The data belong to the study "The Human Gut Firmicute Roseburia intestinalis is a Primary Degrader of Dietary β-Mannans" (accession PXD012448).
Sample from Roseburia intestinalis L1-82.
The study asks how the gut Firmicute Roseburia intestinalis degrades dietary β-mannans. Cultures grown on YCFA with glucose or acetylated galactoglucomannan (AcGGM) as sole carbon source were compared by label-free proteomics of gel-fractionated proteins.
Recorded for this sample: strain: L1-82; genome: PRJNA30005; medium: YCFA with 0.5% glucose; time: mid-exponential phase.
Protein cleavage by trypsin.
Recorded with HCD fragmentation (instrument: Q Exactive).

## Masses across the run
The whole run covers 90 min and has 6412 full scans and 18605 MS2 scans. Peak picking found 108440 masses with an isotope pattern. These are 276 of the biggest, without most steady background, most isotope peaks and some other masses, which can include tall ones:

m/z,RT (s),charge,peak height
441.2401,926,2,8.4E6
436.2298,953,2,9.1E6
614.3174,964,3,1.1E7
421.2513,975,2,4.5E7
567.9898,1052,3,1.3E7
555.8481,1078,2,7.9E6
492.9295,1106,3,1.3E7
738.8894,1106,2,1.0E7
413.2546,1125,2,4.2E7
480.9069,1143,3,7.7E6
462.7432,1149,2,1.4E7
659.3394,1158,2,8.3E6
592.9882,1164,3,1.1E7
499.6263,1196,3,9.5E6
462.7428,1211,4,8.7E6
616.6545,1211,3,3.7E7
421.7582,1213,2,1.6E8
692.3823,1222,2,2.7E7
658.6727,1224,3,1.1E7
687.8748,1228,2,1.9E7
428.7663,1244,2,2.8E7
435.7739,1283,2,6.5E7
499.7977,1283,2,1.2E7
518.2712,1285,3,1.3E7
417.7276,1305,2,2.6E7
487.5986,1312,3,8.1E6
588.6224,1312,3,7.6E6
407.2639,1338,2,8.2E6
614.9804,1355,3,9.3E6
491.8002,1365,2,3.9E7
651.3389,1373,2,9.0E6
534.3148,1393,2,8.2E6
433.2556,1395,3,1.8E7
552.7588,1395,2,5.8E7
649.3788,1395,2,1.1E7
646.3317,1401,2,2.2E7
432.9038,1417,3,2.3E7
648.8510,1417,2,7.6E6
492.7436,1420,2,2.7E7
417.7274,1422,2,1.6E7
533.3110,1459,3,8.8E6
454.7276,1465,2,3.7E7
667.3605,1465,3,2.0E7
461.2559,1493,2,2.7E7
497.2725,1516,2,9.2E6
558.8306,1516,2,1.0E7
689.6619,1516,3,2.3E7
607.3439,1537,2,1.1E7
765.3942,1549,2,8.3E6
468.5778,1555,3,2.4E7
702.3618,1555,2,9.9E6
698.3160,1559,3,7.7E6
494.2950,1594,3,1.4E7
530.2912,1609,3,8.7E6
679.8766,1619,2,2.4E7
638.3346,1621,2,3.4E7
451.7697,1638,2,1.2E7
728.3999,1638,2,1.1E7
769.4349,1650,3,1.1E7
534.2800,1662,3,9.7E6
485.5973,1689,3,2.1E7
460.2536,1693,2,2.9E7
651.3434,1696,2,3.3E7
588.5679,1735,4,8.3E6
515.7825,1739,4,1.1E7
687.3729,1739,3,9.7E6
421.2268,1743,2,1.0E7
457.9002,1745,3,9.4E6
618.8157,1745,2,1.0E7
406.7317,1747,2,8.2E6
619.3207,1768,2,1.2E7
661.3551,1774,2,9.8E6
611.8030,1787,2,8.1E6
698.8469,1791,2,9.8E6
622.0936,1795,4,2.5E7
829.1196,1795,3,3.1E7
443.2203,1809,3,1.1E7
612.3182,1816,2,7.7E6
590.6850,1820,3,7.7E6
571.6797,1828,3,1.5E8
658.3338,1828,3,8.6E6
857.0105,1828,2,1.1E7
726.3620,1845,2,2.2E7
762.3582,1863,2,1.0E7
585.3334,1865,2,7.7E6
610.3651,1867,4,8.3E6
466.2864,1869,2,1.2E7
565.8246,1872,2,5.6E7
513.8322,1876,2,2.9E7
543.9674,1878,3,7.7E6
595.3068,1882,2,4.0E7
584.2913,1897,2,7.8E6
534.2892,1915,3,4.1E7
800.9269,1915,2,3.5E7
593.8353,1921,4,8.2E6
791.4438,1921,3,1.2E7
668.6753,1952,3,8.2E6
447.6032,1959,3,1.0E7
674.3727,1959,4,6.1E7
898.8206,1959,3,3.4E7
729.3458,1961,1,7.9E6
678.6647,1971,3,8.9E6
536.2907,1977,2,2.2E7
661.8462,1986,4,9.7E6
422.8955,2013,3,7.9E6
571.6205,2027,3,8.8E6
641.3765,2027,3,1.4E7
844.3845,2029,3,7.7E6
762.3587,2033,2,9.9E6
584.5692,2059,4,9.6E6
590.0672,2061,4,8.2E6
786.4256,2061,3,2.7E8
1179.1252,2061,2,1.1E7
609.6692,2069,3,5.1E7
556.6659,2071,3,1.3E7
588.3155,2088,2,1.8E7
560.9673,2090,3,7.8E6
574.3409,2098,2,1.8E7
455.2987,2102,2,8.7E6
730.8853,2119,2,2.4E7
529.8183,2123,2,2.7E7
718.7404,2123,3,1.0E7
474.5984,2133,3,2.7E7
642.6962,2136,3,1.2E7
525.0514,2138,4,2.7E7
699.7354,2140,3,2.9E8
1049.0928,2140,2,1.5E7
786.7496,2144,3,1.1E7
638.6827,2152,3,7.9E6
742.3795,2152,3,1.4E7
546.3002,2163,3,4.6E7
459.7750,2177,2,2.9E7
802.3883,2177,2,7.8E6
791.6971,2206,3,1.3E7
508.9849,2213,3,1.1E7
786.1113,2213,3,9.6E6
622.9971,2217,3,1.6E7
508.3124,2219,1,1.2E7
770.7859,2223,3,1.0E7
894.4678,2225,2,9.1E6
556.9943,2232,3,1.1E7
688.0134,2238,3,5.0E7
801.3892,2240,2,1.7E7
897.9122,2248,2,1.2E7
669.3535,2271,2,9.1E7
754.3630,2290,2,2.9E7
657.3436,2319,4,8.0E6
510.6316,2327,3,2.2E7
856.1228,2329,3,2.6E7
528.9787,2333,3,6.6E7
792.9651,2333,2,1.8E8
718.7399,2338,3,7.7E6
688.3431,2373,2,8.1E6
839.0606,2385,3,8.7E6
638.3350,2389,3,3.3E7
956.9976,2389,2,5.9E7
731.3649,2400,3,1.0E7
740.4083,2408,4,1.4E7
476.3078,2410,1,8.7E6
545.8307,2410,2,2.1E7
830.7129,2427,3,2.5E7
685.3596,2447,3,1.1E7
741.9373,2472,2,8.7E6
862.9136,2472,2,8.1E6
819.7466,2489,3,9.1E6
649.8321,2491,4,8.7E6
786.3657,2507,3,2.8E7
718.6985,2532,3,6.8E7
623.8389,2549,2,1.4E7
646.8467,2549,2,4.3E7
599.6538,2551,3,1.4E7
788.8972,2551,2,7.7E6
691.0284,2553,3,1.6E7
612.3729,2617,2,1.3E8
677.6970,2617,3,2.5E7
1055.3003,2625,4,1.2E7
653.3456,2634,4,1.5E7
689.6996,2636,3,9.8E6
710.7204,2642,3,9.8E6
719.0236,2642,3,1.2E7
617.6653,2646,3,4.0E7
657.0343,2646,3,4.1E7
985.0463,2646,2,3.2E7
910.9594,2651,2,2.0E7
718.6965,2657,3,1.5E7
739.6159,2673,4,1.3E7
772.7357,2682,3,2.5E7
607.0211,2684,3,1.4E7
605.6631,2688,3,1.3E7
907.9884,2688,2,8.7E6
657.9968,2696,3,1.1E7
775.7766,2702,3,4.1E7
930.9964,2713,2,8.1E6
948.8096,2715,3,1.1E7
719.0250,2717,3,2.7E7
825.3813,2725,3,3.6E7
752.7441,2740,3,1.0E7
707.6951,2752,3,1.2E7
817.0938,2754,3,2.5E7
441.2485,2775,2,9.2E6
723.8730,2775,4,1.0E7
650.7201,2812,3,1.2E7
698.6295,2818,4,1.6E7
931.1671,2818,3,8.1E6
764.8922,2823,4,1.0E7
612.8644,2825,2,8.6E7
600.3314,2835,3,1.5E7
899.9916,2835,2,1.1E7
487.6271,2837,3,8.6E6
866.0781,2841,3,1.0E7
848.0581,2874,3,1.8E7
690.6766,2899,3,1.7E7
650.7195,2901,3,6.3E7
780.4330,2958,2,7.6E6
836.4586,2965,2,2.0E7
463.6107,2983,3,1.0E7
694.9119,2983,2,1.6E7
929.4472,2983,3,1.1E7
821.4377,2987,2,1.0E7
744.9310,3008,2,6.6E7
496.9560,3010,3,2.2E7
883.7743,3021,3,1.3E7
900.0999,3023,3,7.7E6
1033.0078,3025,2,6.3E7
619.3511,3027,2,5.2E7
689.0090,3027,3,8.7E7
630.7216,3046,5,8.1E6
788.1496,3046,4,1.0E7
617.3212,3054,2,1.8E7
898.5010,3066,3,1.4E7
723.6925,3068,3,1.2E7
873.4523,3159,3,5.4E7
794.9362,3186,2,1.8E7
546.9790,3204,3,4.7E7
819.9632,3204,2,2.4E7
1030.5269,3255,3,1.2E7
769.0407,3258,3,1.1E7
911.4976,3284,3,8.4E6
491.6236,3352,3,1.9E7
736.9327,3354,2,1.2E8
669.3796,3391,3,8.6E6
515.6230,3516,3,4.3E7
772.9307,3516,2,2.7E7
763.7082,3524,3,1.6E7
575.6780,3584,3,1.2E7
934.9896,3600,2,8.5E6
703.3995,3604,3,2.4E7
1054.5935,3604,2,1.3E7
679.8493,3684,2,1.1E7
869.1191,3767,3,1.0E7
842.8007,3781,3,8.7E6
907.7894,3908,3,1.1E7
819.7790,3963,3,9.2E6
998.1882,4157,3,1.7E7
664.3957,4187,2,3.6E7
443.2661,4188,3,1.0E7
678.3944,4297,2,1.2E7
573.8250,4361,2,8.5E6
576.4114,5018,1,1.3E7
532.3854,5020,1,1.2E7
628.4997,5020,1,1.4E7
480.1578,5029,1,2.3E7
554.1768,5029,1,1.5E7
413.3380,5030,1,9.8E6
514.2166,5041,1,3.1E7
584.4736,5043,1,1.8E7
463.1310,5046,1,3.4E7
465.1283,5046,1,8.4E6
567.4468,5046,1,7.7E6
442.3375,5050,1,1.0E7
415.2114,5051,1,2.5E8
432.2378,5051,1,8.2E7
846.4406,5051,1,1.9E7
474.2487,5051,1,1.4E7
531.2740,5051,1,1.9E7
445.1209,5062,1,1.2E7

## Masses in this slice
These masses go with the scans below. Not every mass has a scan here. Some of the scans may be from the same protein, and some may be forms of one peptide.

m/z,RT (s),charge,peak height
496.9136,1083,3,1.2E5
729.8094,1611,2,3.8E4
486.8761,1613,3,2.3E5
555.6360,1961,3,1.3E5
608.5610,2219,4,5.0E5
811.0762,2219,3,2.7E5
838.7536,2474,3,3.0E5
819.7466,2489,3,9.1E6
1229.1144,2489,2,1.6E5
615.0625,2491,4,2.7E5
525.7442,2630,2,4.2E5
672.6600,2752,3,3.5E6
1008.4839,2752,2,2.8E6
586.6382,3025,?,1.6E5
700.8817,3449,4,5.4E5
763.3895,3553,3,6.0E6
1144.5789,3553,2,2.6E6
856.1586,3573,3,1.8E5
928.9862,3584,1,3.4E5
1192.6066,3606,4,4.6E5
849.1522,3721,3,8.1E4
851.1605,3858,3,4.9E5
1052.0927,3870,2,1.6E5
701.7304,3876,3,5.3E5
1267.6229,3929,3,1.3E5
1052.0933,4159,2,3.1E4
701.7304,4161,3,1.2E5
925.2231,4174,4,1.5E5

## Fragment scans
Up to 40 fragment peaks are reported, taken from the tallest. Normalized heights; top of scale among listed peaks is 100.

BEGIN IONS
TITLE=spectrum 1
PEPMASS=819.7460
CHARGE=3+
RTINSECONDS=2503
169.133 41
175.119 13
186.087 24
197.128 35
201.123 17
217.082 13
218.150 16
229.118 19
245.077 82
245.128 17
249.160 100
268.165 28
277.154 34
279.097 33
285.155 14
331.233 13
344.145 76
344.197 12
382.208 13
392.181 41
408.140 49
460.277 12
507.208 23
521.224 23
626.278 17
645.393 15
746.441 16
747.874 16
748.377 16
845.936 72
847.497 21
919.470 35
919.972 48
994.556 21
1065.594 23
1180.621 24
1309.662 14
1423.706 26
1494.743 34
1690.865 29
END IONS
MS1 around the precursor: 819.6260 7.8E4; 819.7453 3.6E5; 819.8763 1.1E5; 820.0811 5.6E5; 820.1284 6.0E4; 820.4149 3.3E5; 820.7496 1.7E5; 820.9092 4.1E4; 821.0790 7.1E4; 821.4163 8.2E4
What it could be:
#1 IYDEVFPVANEDAFTTGKELAK | confident, 99%
From: cysteine synthase (cysK, C7GAZ8)
Annotation: [(169.133, "int. PV-CO"), (186.087, "int. AN"), (197.128, "int. PV"), (201.123, "y2-NH3"), (217.082, "int. DE-CO"), (218.150, "y2"), (229.118, "int. EV"), (245.077, "int. DE"), (245.128, "int. FP"), (249.160, "a2"), (268.165, "int. PVA"), (277.154, "b2"), (279.097, "int. YD"), (285.155, "int. VAN"), (331.233, "y3"), (344.145, "int. DEV"), (344.197, "int. VFP"), (382.208, "int. PVAN"), (392.181, "b3"), (408.140, "int. YDE"), (460.277, "y4"), (507.208, "int. YDEV"), (521.224, "b4"), (626.278, "int. PVANED"), (645.393, "y6"), (746.441, "y7"), (747.874, "y14²⁺"), (748.377, "y14²⁺ iso1"), (845.936, "y16²⁺"), (919.470, "y17²⁺"), (919.972, "y17²⁺ iso1"), (994.556, "y9"), (1065.594, "y10"), (1180.621, "y11"), (1309.662, "y12"), (1423.706, "y13"), (1494.743, "y14"), (1690.865, "y16")]

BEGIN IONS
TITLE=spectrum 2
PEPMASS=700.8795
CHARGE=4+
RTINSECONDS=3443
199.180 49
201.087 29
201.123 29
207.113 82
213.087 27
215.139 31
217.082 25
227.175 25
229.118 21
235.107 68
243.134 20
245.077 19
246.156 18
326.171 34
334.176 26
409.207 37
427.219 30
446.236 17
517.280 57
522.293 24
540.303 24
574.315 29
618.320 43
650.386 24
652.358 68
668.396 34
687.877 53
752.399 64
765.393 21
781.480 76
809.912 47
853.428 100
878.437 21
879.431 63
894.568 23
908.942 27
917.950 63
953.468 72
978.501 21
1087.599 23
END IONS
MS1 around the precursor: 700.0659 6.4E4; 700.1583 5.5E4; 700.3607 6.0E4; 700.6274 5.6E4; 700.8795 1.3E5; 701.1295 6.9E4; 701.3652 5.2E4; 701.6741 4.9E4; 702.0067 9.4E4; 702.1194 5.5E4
What it could be:
#1 KIPDLTILAESDEAGVFLAIADEGRR at M+1 | fairly confident, 90%
From: Homoserine O-acetyltransferase (metA, C7GCC3)
Annotation: [(199.180, "int. IL-CO"), (201.087, "int. AE"), (201.123, "int. DL-CO"), (213.087, "int. PD"), (215.139, "int. LT"), (217.082, "int. ES"), (227.175, "int. IL"), (229.118, "int. DL"), (245.077, "int. DE"), (326.171, "int. IPD"), (427.219, "int. PDLT"), (517.280, "y4"), (540.303, "int. PDLTI"), (574.315, "y10²⁺"), (650.386, "b6-H2O"), (652.358, "y12²⁺"), (668.396, "b6"), (687.877, "y13²⁺"), (752.399, "y14²⁺"), (781.480, "b7"), (809.912, "y15²⁺"), (853.428, "y16²⁺"), (894.568, "b8"), (908.942, "y17-H2O²⁺"), (917.950, "y17²⁺"), (953.468, "y18²⁺")]

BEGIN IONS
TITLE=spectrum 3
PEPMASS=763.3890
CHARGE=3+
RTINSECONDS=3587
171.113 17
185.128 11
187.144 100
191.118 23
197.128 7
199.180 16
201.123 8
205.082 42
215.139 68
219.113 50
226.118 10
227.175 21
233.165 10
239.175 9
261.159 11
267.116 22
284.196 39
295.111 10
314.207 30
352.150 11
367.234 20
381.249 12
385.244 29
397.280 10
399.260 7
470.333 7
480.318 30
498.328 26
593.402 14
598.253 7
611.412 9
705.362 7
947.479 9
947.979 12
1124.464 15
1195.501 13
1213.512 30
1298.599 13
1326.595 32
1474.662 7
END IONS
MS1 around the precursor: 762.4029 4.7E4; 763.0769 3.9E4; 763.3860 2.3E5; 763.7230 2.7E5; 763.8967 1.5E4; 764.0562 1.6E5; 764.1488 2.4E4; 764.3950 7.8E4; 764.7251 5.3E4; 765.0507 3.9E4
What it could be:
#1 TIVALLPDSGDRYYSTALFAD | fairly confident, 90%
From: cysteine synthase (cysK, C7GAZ8)
Annotation: [(171.113, "int. VA"), (185.128, "int. AL"), (187.144, "a2"), (191.118, "int. FA-CO"), (197.128, "b2-H2O"), (199.180, "int. LL-CO"), (205.082, "y2"), (215.139, "b2"), (219.113, "int. FA"), (227.175, "int. LL"), (233.165, "int. LF-CO"), (261.159, "int. LF"), (284.196, "int. IVA"), (314.207, "b3"), (352.150, "y3"), (367.234, "b4-H2O"), (385.244, "b4"), (397.280, "int. IVAL"), (470.333, "a5"), (480.318, "b5-H2O"), (498.328, "b5"), (593.402, "b6-H2O"), (611.412, "b6")]

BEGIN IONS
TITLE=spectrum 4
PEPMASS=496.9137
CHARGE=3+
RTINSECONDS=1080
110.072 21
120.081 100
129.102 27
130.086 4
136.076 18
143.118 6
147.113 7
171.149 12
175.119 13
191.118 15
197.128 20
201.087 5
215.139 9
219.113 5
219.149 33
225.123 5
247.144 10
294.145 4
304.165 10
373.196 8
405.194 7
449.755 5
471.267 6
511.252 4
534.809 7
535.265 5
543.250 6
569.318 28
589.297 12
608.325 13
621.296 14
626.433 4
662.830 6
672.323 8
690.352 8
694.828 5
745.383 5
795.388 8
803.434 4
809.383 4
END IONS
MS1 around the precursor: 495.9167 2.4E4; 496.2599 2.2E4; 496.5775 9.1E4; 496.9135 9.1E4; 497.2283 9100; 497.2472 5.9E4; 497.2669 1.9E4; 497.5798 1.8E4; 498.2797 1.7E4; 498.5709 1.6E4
What it could be:
#1 VFGVFEHHVM(+15.99)NR at M+1 | confident, 99%
From: Homoserine O-acetyltransferase (metA, C7GCC3)
Annotation: [(110.072, "Imm-H"), (120.081, "Imm-F"), (175.119, "y1"), (219.149, "a2"), (247.144, "b2"), (304.165, "b3"), (373.196, "y6-CH4SO²⁺"), (405.194, "y6²⁺"), (471.267, "y4-CH4SO"), (511.252, "y8-CH4SO²⁺"), (535.265, "y4"), (543.250, "y8²⁺"), (589.297, "y10-CH4SO²⁺"), (608.325, "y5-CH4SO"), (621.296, "y10²⁺"), (662.830, "y11-CH4SO²⁺"), (672.323, "y5"), (694.828, "y11²⁺"), (745.383, "y6-CH4SO"), (809.383, "y6")]

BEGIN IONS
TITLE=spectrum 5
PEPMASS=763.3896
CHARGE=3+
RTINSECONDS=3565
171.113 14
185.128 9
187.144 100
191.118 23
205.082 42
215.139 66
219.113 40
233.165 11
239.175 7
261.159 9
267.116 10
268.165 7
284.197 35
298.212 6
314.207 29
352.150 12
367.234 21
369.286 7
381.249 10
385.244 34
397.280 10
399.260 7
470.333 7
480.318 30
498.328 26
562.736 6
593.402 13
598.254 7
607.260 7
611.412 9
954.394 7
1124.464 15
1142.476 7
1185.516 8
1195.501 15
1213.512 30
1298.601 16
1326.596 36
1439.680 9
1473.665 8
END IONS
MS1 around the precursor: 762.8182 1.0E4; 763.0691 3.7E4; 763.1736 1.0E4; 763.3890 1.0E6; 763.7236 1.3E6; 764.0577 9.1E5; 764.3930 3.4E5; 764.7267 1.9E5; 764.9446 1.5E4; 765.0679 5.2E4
Same precursor as scan 3 and at about the same time. The peaks in common include that scan's b2, b3, b4, b5, b6, y2 and y3.
What it could be:
#1 TIVALLPDSGDRYYSTALFAD | fairly confident, 90%
From: cysteine synthase (cysK, C7GAZ8)
Annotation: [(171.113, "int. VA"), (185.128, "int. AL"), (187.144, "a2"), (191.118, "int. FA-CO"), (205.082, "y2"), (215.139, "b2"), (219.113, "int. FA"), (233.165, "int. LF-CO"), (261.159, "int. LF"), (284.197, "int. IVA"), (298.212, "int. ALL"), (314.207, "b3"), (352.150, "y3"), (367.234, "b4-H2O"), (385.244, "b4"), (397.280, "int. IVAL"), (470.333, "a5"), (480.318, "b5-H2O"), (498.328, "b5"), (593.402, "b6-H2O"), (611.412, "b6")]

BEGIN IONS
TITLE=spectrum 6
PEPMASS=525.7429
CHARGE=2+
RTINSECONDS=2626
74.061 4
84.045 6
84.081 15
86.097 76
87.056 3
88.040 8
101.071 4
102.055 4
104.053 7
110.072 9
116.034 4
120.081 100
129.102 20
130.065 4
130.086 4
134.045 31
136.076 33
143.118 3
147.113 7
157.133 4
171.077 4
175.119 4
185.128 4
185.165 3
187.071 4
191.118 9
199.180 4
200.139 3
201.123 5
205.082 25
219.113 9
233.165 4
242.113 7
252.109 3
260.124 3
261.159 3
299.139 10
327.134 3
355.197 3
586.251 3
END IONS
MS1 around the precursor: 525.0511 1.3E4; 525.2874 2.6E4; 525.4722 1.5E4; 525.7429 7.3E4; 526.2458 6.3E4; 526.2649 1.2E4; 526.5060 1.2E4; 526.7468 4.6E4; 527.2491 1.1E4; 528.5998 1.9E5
What it could be:
#1 YYSTALFAD | confident, 99%
From: cysteine synthase (cysK, C7GAZ8)
Annotation: [(74.061, "Imm-T"), (86.097, "Imm-L/I"), (88.040, "Imm-D"), (116.034, "y1-H2O"), (120.081, "Imm-F"), (134.045, "y1"), (136.076, "Imm-Y"), (157.133, "int. AL-CO"), (185.128, "int. AL"), (187.071, "y2-H2O"), (191.118, "int. FA-CO"), (205.082, "y2"), (219.113, "int. FA"), (233.165, "int. LF-CO"), (242.113, "int. STA-H2O"), (260.124, "int. STA"), (261.159, "int. LF"), (299.139, "a2"), (327.134, "b2"), (586.251, "b5")]

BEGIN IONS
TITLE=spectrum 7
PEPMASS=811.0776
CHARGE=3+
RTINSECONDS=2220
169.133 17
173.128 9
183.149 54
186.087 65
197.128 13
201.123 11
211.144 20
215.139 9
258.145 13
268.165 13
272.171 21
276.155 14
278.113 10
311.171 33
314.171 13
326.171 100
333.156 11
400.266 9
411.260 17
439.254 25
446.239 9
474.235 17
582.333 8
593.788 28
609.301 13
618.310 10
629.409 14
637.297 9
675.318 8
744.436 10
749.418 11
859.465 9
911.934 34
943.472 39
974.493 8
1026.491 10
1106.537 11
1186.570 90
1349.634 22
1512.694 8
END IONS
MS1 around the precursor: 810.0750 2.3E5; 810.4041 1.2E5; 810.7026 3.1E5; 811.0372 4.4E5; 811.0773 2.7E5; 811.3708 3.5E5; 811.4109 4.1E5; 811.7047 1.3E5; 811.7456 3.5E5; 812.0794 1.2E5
What it could be:
#1 GLPIDLPVNYYPDDDDTKKPR | confident, 99%
From: Homoserine O-acetyltransferase (metA, C7GCC3)
Annotation: [(268.165, "b3"), (272.171, "y2"), (311.171, "int. PVN"), (326.171, "int. PID"), (400.266, "y3"), (439.254, "int. LPID"), (474.235, "int. PVNY"), (593.788, "y10²⁺"), (629.409, "y5"), (637.297, "int. PVNYY"), (675.318, "y11²⁺"), (744.436, "y6"), (859.465, "y7"), (911.934, "y15²⁺"), (974.493, "y8"), (1186.570, "y10"), (1349.634, "y11"), (1512.694, "y12")]

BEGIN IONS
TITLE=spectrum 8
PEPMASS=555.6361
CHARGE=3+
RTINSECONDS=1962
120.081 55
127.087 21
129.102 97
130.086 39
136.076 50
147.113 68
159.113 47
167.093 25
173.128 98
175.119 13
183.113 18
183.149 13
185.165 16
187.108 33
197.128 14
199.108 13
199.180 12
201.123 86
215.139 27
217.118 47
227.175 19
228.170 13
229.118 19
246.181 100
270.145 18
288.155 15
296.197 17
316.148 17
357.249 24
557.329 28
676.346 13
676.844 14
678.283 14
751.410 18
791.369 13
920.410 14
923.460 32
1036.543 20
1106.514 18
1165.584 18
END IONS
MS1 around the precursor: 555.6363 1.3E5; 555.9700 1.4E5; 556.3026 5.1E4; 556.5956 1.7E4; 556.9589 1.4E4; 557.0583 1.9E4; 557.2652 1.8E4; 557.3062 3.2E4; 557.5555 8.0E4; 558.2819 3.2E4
What it could be: not identified

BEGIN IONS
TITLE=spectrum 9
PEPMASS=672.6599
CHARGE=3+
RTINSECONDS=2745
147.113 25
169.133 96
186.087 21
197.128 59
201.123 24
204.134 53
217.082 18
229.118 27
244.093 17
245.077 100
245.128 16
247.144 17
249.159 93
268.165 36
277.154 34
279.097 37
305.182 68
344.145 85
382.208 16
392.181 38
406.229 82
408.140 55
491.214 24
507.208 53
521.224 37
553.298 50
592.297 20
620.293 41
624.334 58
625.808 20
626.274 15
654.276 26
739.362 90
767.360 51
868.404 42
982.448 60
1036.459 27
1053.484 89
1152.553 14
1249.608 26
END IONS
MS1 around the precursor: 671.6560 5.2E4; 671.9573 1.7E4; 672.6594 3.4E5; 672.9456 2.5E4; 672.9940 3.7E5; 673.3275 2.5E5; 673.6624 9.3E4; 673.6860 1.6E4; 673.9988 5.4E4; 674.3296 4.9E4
Relative to scan 1, the neutral mass is about 441.26 Da lighter. Shared peaks include that scan's b2, b3 and b4. Moved by the same mass: scan 1's y6 to 204.134 (y2 here), y7 to 305.182 (y3 here), y9 to 553.298 (y5 here), y10 to 624.334 (y6 here), y11 to 739.362 (y7 here).
What it could be:
#1 IYDEVFPVANEDAFTTGK | confident, 99%
From: cysteine synthase (cysK, C7GAZ8)
Annotation: [(147.113, "y1"), (169.133, "int. PV-CO"), (186.087, "int. AN"), (197.128, "int. PV"), (201.123, "int. EV-CO"), (204.134, "y2"), (217.082, "int. DE-CO"), (229.118, "int. EV"), (244.093, "int. NE"), (245.077, "int. DE"), (245.128, "int. FP"), (247.144, "int. VF"), (249.159, "a2"), (268.165, "int. PVA"), (277.154, "b2"), (279.097, "int. YD"), (305.182, "y3"), (344.145, "int. DEV"), (382.208, "int. PVAN"), (392.181, "b3"), (406.229, "y4"), (408.140, "int. YDE"), (491.214, "int. DEVF"), (507.208, "int. YDEV"), (521.224, "b4"), (553.298, "y5"), (592.297, "a5"), (620.293, "b5"), (624.334, "y6"), (626.274, "int. PVANED"), (739.362, "y7"), (767.360, "b6"), (868.404, "y8"), (982.448, "y9"), (1036.459, "y10-NH3"), (1053.484, "y10"), (1152.553, "y11"), (1249.608, "y12")]

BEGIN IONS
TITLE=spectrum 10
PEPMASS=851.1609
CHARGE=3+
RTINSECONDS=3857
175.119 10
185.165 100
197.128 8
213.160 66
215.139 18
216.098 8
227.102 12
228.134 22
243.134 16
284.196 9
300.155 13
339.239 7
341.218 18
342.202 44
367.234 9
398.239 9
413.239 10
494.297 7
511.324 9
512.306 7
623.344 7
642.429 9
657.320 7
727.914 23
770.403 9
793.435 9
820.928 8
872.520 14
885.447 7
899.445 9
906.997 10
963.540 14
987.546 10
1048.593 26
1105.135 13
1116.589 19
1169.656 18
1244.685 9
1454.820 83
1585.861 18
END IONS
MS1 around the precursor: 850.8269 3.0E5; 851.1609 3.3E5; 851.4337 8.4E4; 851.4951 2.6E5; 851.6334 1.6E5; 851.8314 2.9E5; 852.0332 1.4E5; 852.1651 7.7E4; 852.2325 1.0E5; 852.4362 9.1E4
What it could be:
#1 VIEIGILNLMPLKEDTELQLLR at M+1 | confident, 99%
From: Homoserine O-acetyltransferase (metA, C7GCC3)
Annotation: [(175.119, "y1"), (185.165, "a2"), (213.160, "b2"), (215.139, "int. IE-CO"), (228.134, "int. LN"), (243.134, "int. IE"), (284.196, "int. IGI"), (300.155, "int. EIG"), (339.239, "int. PLK"), (341.218, "int. ILN"), (342.202, "b3"), (398.239, "int. GILN"), (413.239, "int. IEIG"), (494.297, "b5-H2O"), (512.306, "b5"), (642.429, "y5"), (727.914, "y12²⁺"), (793.435, "y13²⁺"), (872.520, "y7"), (906.997, "y15²⁺"), (963.540, "y16²⁺"), (987.546, "y8"), (1048.593, "y18²⁺"), (1105.135, "y19²⁺"), (1116.589, "y9"), (1169.656, "y20²⁺"), (1244.685, "y10"), (1454.820, "y12"), (1585.861, "y13")]

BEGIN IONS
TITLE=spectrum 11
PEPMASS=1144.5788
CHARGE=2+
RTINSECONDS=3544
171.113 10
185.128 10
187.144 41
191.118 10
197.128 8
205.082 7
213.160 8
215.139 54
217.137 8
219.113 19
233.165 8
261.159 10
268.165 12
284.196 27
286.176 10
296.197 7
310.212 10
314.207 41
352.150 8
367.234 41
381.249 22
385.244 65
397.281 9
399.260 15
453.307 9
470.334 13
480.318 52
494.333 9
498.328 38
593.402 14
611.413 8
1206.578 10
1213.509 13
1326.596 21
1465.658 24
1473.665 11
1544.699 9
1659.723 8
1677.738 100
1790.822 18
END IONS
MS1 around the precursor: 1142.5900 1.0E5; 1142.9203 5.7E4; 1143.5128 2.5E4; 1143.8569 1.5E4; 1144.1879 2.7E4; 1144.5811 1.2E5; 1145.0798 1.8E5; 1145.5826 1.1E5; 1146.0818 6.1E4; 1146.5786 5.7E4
The same neutral mass as scan 3, at another charge. Recurring here: that scan's b2, b3, b4, b5, b6, y2 and y3.
What it could be:
#1 TIVALLPDSGDRYYSTALFAD | fairly confident, 90%
From: cysteine synthase (cysK, C7GAZ8)
Annotation: [(171.113, "int. VA"), (185.128, "int. AL"), (187.144, "a2"), (191.118, "int. FA-CO"), (197.128, "b2-H2O"), (205.082, "y2"), (213.160, "int. IV"), (215.139, "b2"), (219.113, "int. FA"), (233.165, "int. LF-CO"), (261.159, "int. LF"), (268.165, "int. TAL-H2O"), (284.196, "int. IVA"), (286.176, "int. TAL"), (296.197, "b3-H2O"), (314.207, "b3"), (352.150, "y3"), (367.234, "b4-H2O"), (385.244, "b4"), (397.281, "int. IVAL"), (470.334, "a5"), (480.318, "b5-H2O"), (498.328, "b5"), (593.402, "b6-H2O"), (611.413, "b6"), (1206.578, "y10"), (1465.658, "y13"), (1659.723, "y15-H2O"), (1677.738, "y15"), (1790.822, "y16")]

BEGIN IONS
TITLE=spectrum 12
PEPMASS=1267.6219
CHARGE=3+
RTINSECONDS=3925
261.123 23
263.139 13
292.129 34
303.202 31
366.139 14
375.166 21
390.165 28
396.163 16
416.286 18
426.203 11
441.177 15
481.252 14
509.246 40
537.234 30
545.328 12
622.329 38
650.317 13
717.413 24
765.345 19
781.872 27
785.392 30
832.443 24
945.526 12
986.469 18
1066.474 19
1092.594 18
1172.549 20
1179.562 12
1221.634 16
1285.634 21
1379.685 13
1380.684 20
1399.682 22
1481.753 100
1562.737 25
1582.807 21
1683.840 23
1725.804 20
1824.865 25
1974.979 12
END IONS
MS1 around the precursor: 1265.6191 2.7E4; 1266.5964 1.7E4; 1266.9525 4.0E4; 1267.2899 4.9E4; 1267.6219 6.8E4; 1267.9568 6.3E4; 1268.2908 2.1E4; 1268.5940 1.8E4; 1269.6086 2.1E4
What it could be:
#1 SHGNILYSNWLNYYVYQTTPYEFIDTAEIVGK at M+2 | confident, 99%
From: Homoserine O-acetyltransferase (metA, C7GCC3)
Annotation: [(261.123, "int. PY"), (263.139, "int. YV"), (292.129, "int. YQ"), (303.202, "y3"), (390.165, "int. PYE"), (396.163, "b4"), (416.286, "y4"), (426.203, "int. YYV"), (441.177, "int. NYY"), (481.252, "a5"), (509.246, "b5"), (537.234, "int. PYEF"), (545.328, "y5"), (622.329, "b6"), (650.317, "int. PYEFI"), (717.413, "y7"), (765.345, "int. PYEFID"), (781.872, "b13²⁺"), (785.392, "b7"), (832.443, "y8"), (945.526, "y9"), (986.469, "b9"), (1092.594, "y10"), (1172.549, "b10"), (1221.634, "y11"), (1285.634, "b11"), (1399.682, "b12"), (1481.753, "y13"), (1562.737, "b13"), (1582.807, "y14"), (1683.840, "y15"), (1725.804, "b14"), (1824.865, "b15"), (1974.979, "y17")]

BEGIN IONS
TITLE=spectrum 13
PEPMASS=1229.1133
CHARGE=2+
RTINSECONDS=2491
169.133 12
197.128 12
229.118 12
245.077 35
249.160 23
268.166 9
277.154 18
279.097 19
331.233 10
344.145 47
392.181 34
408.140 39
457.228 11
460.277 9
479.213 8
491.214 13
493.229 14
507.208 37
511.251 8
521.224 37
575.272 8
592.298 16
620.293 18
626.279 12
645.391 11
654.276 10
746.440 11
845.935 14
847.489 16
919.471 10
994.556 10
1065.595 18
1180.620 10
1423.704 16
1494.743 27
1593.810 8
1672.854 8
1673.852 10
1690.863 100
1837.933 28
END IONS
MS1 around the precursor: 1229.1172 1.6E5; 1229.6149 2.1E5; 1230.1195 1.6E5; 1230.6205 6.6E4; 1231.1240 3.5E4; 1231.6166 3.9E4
The same neutral mass as scan 1, at another charge and at about the same time. Shared peaks include scan 1's y9, y10, y11, y13, y14, y16, y16²⁺ and y17²⁺.
What it could be:
#1 IYDEVFPVANEDAFTTGKELAK | confident, 99%
From: cysteine synthase (cysK, C7GAZ8)
Annotation: [(169.133, "int. PV-CO"), (197.128, "int. PV"), (229.118, "int. EV"), (245.077, "int. DE"), (249.160, "a2"), (268.166, "int. PVA"), (277.154, "b2"), (279.097, "int. YD"), (331.233, "y3"), (344.145, "int. DEV"), (392.181, "b3"), (408.140, "int. YDE"), (460.277, "y4"), (491.214, "int. DEVF"), (493.229, "a4"), (507.208, "int. YDEV"), (511.251, "int. PVANE"), (521.224, "b4"), (592.298, "a5"), (620.293, "b5"), (626.279, "int. PVANED"), (645.391, "y6"), (746.440, "y7"), (845.935, "y16²⁺"), (847.489, "y8"), (919.471, "y17²⁺"), (994.556, "y9"), (1065.595, "y10"), (1180.620, "y11"), (1423.704, "y13"), (1494.743, "y14"), (1593.810, "y15"), (1672.854, "y16-H2O"), (1673.852, "y16-NH3"), (1690.863, "y16"), (1837.933, "y17")]

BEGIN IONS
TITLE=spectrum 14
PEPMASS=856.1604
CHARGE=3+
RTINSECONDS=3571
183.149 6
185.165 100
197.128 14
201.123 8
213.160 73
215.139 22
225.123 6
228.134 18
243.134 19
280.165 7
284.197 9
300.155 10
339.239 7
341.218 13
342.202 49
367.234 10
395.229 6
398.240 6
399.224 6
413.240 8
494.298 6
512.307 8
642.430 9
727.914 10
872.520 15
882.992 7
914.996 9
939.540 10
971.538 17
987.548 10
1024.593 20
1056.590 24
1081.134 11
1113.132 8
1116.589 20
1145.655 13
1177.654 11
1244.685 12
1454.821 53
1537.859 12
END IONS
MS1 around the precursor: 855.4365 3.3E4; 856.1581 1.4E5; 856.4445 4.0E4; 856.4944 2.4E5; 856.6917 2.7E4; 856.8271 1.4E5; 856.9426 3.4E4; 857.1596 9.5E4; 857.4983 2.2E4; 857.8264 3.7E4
What it could be:
#1 VIEIGILNLM(+15.99)PLKEDTELQLLR | confident, 99%
From: Homoserine O-acetyltransferase (metA, C7GCC3)
Annotation: [(185.165, "a2"), (213.160, "b2"), (215.139, "int. IE-CO"), (225.123, "int. IE-H2O"), (228.134, "int. LN"), (243.134, "int. IE"), (284.197, "int. IGI"), (300.155, "int. EIG"), (339.239, "int. PLK"), (341.218, "int. ILN"), (342.202, "b3"), (398.240, "int. GILN"), (413.240, "int. IEIG"), (494.298, "b5-H2O"), (512.307, "b5"), (642.430, "y5"), (727.914, "y12²⁺"), (872.520, "y7"), (882.992, "y15-CH4SO²⁺"), (914.996, "y15²⁺"), (939.540, "y16-CH4SO²⁺"), (971.538, "y16²⁺"), (987.548, "y8"), (1024.593, "y18-CH4SO²⁺"), (1056.590, "y18²⁺"), (1081.134, "y19-CH4SO²⁺"), (1113.132, "y19²⁺"), (1116.589, "y9"), (1145.655, "y20-CH4SO²⁺"), (1177.654, "y20²⁺"), (1244.685, "y10"), (1454.821, "y12"), (1537.859, "y13-CH4SO")]

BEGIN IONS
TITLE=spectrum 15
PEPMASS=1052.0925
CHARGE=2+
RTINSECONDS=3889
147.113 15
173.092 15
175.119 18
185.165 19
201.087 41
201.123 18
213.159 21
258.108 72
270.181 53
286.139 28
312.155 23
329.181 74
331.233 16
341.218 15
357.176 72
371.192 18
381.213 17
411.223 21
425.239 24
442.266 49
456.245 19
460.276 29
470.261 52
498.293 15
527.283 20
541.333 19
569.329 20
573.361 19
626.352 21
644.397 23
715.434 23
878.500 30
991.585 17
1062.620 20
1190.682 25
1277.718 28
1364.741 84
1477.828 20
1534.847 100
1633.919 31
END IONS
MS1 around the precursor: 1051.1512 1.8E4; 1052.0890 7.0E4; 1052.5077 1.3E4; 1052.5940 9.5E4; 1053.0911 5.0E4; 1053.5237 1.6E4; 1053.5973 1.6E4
What it could be:
#1 AEGVLVGISSGAALYAAIELAK | confident, 99%
From: cysteine synthase (cysK, C7GAZ8)
Annotation: [(147.113, "y1"), (173.092, "a2"), (185.165, "int. VL-CO"), (201.087, "b2"), (201.123, "y2-NH3"), (213.159, "int. VL"), (258.108, "b3"), (270.181, "int. GVL"), (286.139, "int. EGV"), (329.181, "a4"), (331.233, "y3"), (357.176, "b4"), (442.266, "y4-H2O"), (460.276, "y4"), (470.261, "b5"), (541.333, "a6"), (569.329, "b6"), (573.361, "y5"), (626.352, "b7"), (644.397, "y6"), (715.434, "y7"), (878.500, "y8"), (991.585, "y9"), (1062.620, "y10"), (1190.682, "y12"), (1277.718, "y13"), (1364.741, "y14"), (1477.828, "y15"), (1534.847, "y16"), (1633.919, "y17")]

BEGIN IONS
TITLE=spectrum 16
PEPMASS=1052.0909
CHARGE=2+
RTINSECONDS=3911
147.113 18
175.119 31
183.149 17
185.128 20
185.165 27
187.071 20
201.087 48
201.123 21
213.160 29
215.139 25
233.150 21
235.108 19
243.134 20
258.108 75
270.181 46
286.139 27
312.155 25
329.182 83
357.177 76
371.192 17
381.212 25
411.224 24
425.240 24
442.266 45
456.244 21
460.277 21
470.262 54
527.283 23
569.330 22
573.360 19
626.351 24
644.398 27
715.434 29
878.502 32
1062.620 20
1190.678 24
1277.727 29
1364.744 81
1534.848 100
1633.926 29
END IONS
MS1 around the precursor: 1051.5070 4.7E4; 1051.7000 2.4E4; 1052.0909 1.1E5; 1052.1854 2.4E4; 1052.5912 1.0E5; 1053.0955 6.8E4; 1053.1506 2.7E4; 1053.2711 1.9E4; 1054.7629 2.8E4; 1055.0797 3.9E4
Same precursor as scan 15 and at about the same time. The peaks in common include scan 15's y6, y7, y8, y10, y12, y14, y16 and y17.
What it could be:
#1 AEGVLVGISSGAALYAAIELAK | confident, 99%
From: cysteine synthase (cysK, C7GAZ8)
Annotation: [(147.113, "y1"), (185.128, "int. AL"), (185.165, "int. VL-CO"), (187.071, "int. EG"), (201.087, "b2"), (201.123, "y2-NH3"), (213.160, "int. VL"), (215.139, "int. IE-CO"), (235.108, "int. YA"), (243.134, "int. IE"), (258.108, "b3"), (270.181, "int. GVL"), (286.139, "int. EGV"), (329.182, "a4"), (357.177, "b4"), (442.266, "y4-H2O"), (460.277, "y4"), (470.262, "b5"), (569.330, "b6"), (573.360, "y5"), (626.351, "b7"), (644.398, "y6"), (715.434, "y7"), (878.502, "y8"), (1062.620, "y10"), (1190.678, "y12"), (1364.744, "y14"), (1534.848, "y16"), (1633.926, "y17")]

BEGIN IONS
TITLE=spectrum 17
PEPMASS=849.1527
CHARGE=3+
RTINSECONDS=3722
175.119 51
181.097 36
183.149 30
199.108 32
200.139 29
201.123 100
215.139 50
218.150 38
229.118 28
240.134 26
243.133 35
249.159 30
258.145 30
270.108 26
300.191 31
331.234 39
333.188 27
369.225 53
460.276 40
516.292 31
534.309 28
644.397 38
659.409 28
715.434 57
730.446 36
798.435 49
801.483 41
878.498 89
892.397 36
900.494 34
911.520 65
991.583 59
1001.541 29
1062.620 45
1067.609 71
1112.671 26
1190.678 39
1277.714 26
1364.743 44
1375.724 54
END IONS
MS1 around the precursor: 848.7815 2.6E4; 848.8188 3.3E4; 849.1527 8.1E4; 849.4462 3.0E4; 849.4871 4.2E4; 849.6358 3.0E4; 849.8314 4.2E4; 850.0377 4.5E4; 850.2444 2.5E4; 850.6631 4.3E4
What it could be:
#1 ELAKAEGVLVGISSGAALYAAIELAK at M+1 | confident, 98%
From: cysteine synthase (cysK, C7GAZ8)
Annotation: [(200.139, "y2-H2O"), (201.123, "y2-NH3"), (215.139, "a2"), (218.150, "y2"), (240.134, "int. GIS-H2O"), (243.133, "b2"), (258.145, "int. GIS"), (331.234, "y3"), (460.276, "y4"), (534.309, "b11²⁺"), (644.397, "y6"), (715.434, "y7"), (798.435, "b8"), (878.498, "y8"), (911.520, "b9"), (991.583, "y9"), (1062.620, "y10"), (1067.609, "b11"), (1190.678, "y12"), (1277.714, "y13"), (1364.743, "y14")]

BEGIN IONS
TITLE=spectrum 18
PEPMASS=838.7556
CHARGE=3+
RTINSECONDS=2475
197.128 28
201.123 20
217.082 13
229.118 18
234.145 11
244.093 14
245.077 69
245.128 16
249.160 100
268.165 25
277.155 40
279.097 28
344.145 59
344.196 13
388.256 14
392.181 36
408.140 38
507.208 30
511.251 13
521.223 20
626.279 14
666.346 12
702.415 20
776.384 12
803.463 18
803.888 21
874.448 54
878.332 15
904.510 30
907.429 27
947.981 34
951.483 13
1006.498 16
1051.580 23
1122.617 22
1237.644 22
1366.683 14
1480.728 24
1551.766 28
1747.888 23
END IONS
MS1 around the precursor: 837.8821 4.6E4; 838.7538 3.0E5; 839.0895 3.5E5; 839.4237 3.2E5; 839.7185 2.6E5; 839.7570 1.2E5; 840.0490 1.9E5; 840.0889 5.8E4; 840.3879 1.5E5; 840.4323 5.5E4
What it could be:
#1 IYDEVFPVANEDAFTTGK(+57.02)ELAK | doubtful, 35%
#2 IYDEVFPVANEDAFTTGKELAK(+57.02) | doubtful, 20%
The peaks do not settle the modification site.
From: cysteine synthase (cysK, C7GAZ8), if the peptide is right
Annotation, assuming the first: [(197.128, "int. PV"), (201.123, "y2-NH3"), (217.082, "int. DE-CO"), (229.118, "int. EV"), (244.093, "int. NE"), (245.077, "int. DE"), (245.128, "int. FP"), (249.160, "a2"), (268.165, "int. PVA"), (277.155, "b2"), (279.097, "int. YD"), (344.145, "int. DEV"), (344.196, "int. VFP"), (392.181, "b3"), (408.140, "int. YDE"), (507.208, "int. YDEV"), (511.251, "int. PVANE"), (521.223, "b4"), (626.279, "int. PVANED"), (702.415, "y6"), (776.384, "y14²⁺"), (803.463, "y7"), (874.448, "y16²⁺"), (904.510, "y8"), (947.981, "y17²⁺"), (1051.580, "y9"), (1122.617, "y10"), (1237.644, "y11"), (1366.683, "y12"), (1480.728, "y13"), (1551.766, "y14"), (1747.888, "y16")]

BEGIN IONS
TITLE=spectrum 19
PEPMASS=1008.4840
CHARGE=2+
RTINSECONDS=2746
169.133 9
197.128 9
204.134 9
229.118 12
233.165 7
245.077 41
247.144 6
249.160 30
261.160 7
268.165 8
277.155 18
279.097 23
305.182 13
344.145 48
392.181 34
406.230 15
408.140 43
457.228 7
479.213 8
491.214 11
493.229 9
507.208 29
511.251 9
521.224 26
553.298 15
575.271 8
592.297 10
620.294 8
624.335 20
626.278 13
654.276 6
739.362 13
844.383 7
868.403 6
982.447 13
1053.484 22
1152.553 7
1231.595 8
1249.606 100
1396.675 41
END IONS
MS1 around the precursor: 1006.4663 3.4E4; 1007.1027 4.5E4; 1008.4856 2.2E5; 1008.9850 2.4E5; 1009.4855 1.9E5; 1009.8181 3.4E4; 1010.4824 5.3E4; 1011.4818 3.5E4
Same neutral mass as scan 9, at another charge and at about the same time. The peaks in common include scan 9's y5, y6, y7, y8, y9, y10, y11 and y12.
What it could be:
#1 IYDEVFPVANEDAFTTGK | confident, 99%
From: cysteine synthase (cysK, C7GAZ8)
Annotation: [(169.133, "int. PV-CO"), (197.128, "int. PV"), (204.134, "y2"), (229.118, "int. EV"), (245.077, "int. DE"), (247.144, "int. VF"), (249.160, "a2"), (268.165, "int. PVA"), (277.155, "b2"), (279.097, "int. YD"), (305.182, "y3"), (344.145, "int. DEV"), (392.181, "b3"), (406.230, "y4"), (408.140, "int. YDE"), (491.214, "int. DEVF"), (493.229, "a4"), (507.208, "int. YDEV"), (511.251, "int. PVANE"), (521.224, "b4"), (553.298, "y5"), (592.297, "a5"), (620.294, "b5"), (624.335, "y6"), (626.278, "int. PVANED"), (739.362, "y7"), (868.403, "y8"), (982.447, "y9"), (1053.484, "y10"), (1152.553, "y11"), (1231.595, "y12-H2O"), (1249.606, "y12"), (1396.675, "y13")]

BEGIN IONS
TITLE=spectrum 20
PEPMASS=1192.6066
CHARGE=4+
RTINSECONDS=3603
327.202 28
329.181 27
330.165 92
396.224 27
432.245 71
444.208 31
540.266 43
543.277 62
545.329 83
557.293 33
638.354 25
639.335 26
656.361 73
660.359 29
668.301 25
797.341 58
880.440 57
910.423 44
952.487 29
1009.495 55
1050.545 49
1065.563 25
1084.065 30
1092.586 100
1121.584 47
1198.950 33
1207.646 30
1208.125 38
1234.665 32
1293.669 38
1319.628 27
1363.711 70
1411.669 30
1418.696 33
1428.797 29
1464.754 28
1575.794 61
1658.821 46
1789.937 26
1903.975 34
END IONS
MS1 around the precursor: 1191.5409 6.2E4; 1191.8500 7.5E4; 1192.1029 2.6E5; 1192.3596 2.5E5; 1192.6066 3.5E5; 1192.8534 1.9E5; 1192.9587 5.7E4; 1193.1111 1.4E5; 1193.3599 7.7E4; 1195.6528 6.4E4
What it could be:
#1 KPRLEWRSHGNILYSNWLNYYVYQTTPYEFIDTAEIVGK at M+3 | doubtful, 30%
#2 KPRLEWRSHGN(+0.98)ILYSNWLNYYVYQTTPYEFIDTAEIVGK at M+2 | doubtful, 10%
#3 KPRLEWRSHGNILYSN(+0.98)WLNYYVYQTTPYEFIDTAEIVGK at M+2 | doubtful, 10%
#4 KPRLEWRSHGNILYSNWLN(+0.98)YYVYQTTPYEFIDTAEIVGK at M+2 | doubtful, 10%
The 1 Da shift has two readings: isotope or deamidation.
From: Homoserine O-acetyltransferase (metA, C7GCC3), if the peptide is right
Annotation, assuming the first: [(545.329, "y5"), (1092.586, "y10"), (1464.754, "y13-NH3")]

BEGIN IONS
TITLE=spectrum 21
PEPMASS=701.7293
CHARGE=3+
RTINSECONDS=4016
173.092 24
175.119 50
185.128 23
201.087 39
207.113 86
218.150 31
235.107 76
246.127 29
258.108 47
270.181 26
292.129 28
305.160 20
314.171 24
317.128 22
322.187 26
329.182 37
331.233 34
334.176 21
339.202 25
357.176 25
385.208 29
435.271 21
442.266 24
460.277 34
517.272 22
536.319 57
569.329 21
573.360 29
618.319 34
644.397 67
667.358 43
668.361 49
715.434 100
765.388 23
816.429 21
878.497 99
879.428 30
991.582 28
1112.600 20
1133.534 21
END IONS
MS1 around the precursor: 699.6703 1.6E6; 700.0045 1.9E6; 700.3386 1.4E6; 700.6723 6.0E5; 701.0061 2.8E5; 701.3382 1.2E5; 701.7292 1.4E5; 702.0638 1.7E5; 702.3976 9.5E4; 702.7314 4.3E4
The same neutral mass as scan 16, at another charge, but 2 min later. The peaks in common include scan 16's b3, b4, b6, y4, y5, y6, y7 and y8.
What it could be:
#1 AEGVLVGISSGAALYAAIELAK | confident, 99%
From: cysteine synthase (cysK, C7GAZ8)
Annotation: [(173.092, "a2"), (185.128, "int. AL"), (201.087, "b2"), (207.113, "int. YA-CO"), (218.150, "y2"), (235.107, "int. YA"), (258.108, "b3"), (270.181, "int. GVL"), (314.171, "int. AIE"), (329.182, "a4"), (331.233, "y3"), (357.176, "b4"), (385.208, "int. AAIE"), (442.266, "y4-H2O"), (460.277, "y4"), (569.329, "b6"), (573.360, "y5"), (644.397, "y6"), (715.434, "y7"), (878.497, "y8"), (991.582, "y9"), (1112.600, "b13")]

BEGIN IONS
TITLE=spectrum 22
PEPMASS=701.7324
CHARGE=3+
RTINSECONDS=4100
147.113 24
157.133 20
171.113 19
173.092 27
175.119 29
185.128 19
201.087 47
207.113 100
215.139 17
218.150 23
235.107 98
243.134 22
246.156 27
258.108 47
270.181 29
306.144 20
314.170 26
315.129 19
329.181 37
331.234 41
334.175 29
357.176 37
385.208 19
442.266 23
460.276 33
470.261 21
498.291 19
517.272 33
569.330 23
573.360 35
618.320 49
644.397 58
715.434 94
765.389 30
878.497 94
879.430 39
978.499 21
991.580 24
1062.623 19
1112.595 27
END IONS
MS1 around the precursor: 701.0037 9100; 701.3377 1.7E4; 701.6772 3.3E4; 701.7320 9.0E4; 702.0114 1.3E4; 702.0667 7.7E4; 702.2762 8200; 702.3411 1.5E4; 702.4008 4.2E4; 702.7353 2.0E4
Same neutral mass as scan 15, in a different charge state, but 4 min later. Recurring here: that scan's y3, y4, y5, y6, y7, y8, y9 and y10.
What it could be:
#1 AEGVLVGISSGAALYAAIELAK | confident, 99%
From: cysteine synthase (cysK, C7GAZ8)
Annotation: [(147.113, "y1"), (157.133, "int. AL-CO"), (171.113, "int. GI"), (173.092, "a2"), (185.128, "int. AL"), (201.087, "b2"), (207.113, "int. YA-CO"), (215.139, "int. IE-CO"), (218.150, "y2"), (235.107, "int. YA"), (243.134, "int. IE"), (258.108, "b3"), (270.181, "int. GVL"), (306.144, "int. YAA"), (314.170, "int. AIE"), (329.181, "a4"), (331.234, "y3"), (357.176, "b4"), (385.208, "int. AAIE"), (442.266, "y4-H2O"), (460.276, "y4"), (470.261, "b5"), (569.330, "b6"), (573.360, "y5"), (644.397, "y6"), (715.434, "y7"), (878.497, "y8"), (991.580, "y9"), (1062.623, "y10"), (1112.595, "b13")]

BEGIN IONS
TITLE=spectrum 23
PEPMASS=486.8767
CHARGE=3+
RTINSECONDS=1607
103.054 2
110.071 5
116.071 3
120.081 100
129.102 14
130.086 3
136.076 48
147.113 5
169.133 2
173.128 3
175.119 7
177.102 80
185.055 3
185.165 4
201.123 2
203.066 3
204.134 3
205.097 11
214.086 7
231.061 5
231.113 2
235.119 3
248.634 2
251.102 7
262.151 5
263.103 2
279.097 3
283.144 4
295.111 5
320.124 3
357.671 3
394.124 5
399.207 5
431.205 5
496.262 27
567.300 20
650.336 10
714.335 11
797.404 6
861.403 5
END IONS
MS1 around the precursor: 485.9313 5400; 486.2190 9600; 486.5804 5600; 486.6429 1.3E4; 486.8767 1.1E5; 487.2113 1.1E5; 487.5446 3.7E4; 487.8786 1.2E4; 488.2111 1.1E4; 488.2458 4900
What it could be:
#1 GFDDYFM(+15.99)APHSR | confident, 99%
From: Homoserine O-acetyltransferase (metA, C7GCC3)
Annotation: [(110.071, "Imm-H"), (120.081, "Imm-F"), (136.076, "Imm-Y"), (175.119, "y1"), (177.102, "a2"), (203.066, "int. DD-CO"), (205.097, "b2"), (231.061, "int. DD"), (235.119, "int. PH"), (248.634, "y4²⁺"), (251.102, "int. DY-CO"), (262.151, "y2"), (263.103, "int. FD"), (279.097, "int. DY"), (295.111, "int. FM(+15.99)"), (320.124, "b3"), (357.671, "y6²⁺"), (394.124, "int. DDY"), (399.207, "y3"), (431.205, "y7²⁺"), (496.262, "y4"), (567.300, "y5"), (650.336, "y6-CH4SO"), (714.335, "y6"), (797.404, "y7-CH4SO"), (861.403, "y7")]

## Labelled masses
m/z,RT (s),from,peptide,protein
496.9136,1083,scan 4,VFGVFEHHVM(+15.99)NR at M+1,metA
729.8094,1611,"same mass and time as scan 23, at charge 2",GFDDYFM(+15.99)APHSR,metA
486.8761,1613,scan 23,GFDDYFM(+15.99)APHSR,metA
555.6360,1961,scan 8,unknown,-
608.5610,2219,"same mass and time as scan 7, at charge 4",GLPIDLPVNYYPDDDDTKKPR,metA
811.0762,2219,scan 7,GLPIDLPVNYYPDDDDTKKPR,metA
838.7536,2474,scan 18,IYDEVFPVANEDAFTTGK(+57.02)ELAK (only a guess),"cysK, if the peptide is right"
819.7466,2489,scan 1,IYDEVFPVANEDAFTTGKELAK,cysK
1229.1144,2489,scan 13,IYDEVFPVANEDAFTTGKELAK,cysK
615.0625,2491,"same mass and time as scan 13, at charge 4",IYDEVFPVANEDAFTTGKELAK,cysK
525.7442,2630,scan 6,YYSTALFAD,cysK
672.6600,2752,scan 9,IYDEVFPVANEDAFTTGK,cysK
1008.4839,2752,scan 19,IYDEVFPVANEDAFTTGK,cysK
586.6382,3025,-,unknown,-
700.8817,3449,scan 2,KIPDLTILAESDEAGVFLAIADEGRR at M+1,metA
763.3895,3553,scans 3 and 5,TIVALLPDSGDRYYSTALFAD,cysK
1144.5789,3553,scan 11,TIVALLPDSGDRYYSTALFAD,cysK
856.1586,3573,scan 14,VIEIGILNLM(+15.99)PLKEDTELQLLR,metA
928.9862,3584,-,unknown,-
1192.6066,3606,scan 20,KPRLEWRSHGNILYSNWLNYYVYQTTPYEFIDTAEIVGK at M+3 (only a guess),"metA, if the peptide is right"
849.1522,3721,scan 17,ELAKAEGVLVGISSGAALYAAIELAK at M+1,cysK
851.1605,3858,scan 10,VIEIGILNLMPLKEDTELQLLR at M+1,metA
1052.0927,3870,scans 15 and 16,AEGVLVGISSGAALYAAIELAK,cysK
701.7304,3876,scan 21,AEGVLVGISSGAALYAAIELAK,cysK
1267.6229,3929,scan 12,SHGNILYSNWLNYYVYQTTPYEFIDTAEIVGK at M+2,metA
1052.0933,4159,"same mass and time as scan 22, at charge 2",AEGVLVGISSGAALYAAIELAK,cysK
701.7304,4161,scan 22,AEGVLVGISSGAALYAAIELAK,cysK
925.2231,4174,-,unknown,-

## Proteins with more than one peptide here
- Scans 1, 3, 5, 6, 9, 11, 13, 15, 16, 17, 19, 21 and 22: 6 peptides of cysteine synthase (cysK, C7GAZ8). These scans cover residues 239-282 and 290-310 of its 310 residues. Scan 18 may belong here too.
- Scans 2, 4, 7, 10, 12, 14 and 23: 6 peptides of Homoserine O-acetyltransferase (metA, C7GCC3). These scans cover residues 81-102, 210-221, 228-239, 250-275, 300-320 and 325-356 of its 356 residues. Scan 20 may belong here too.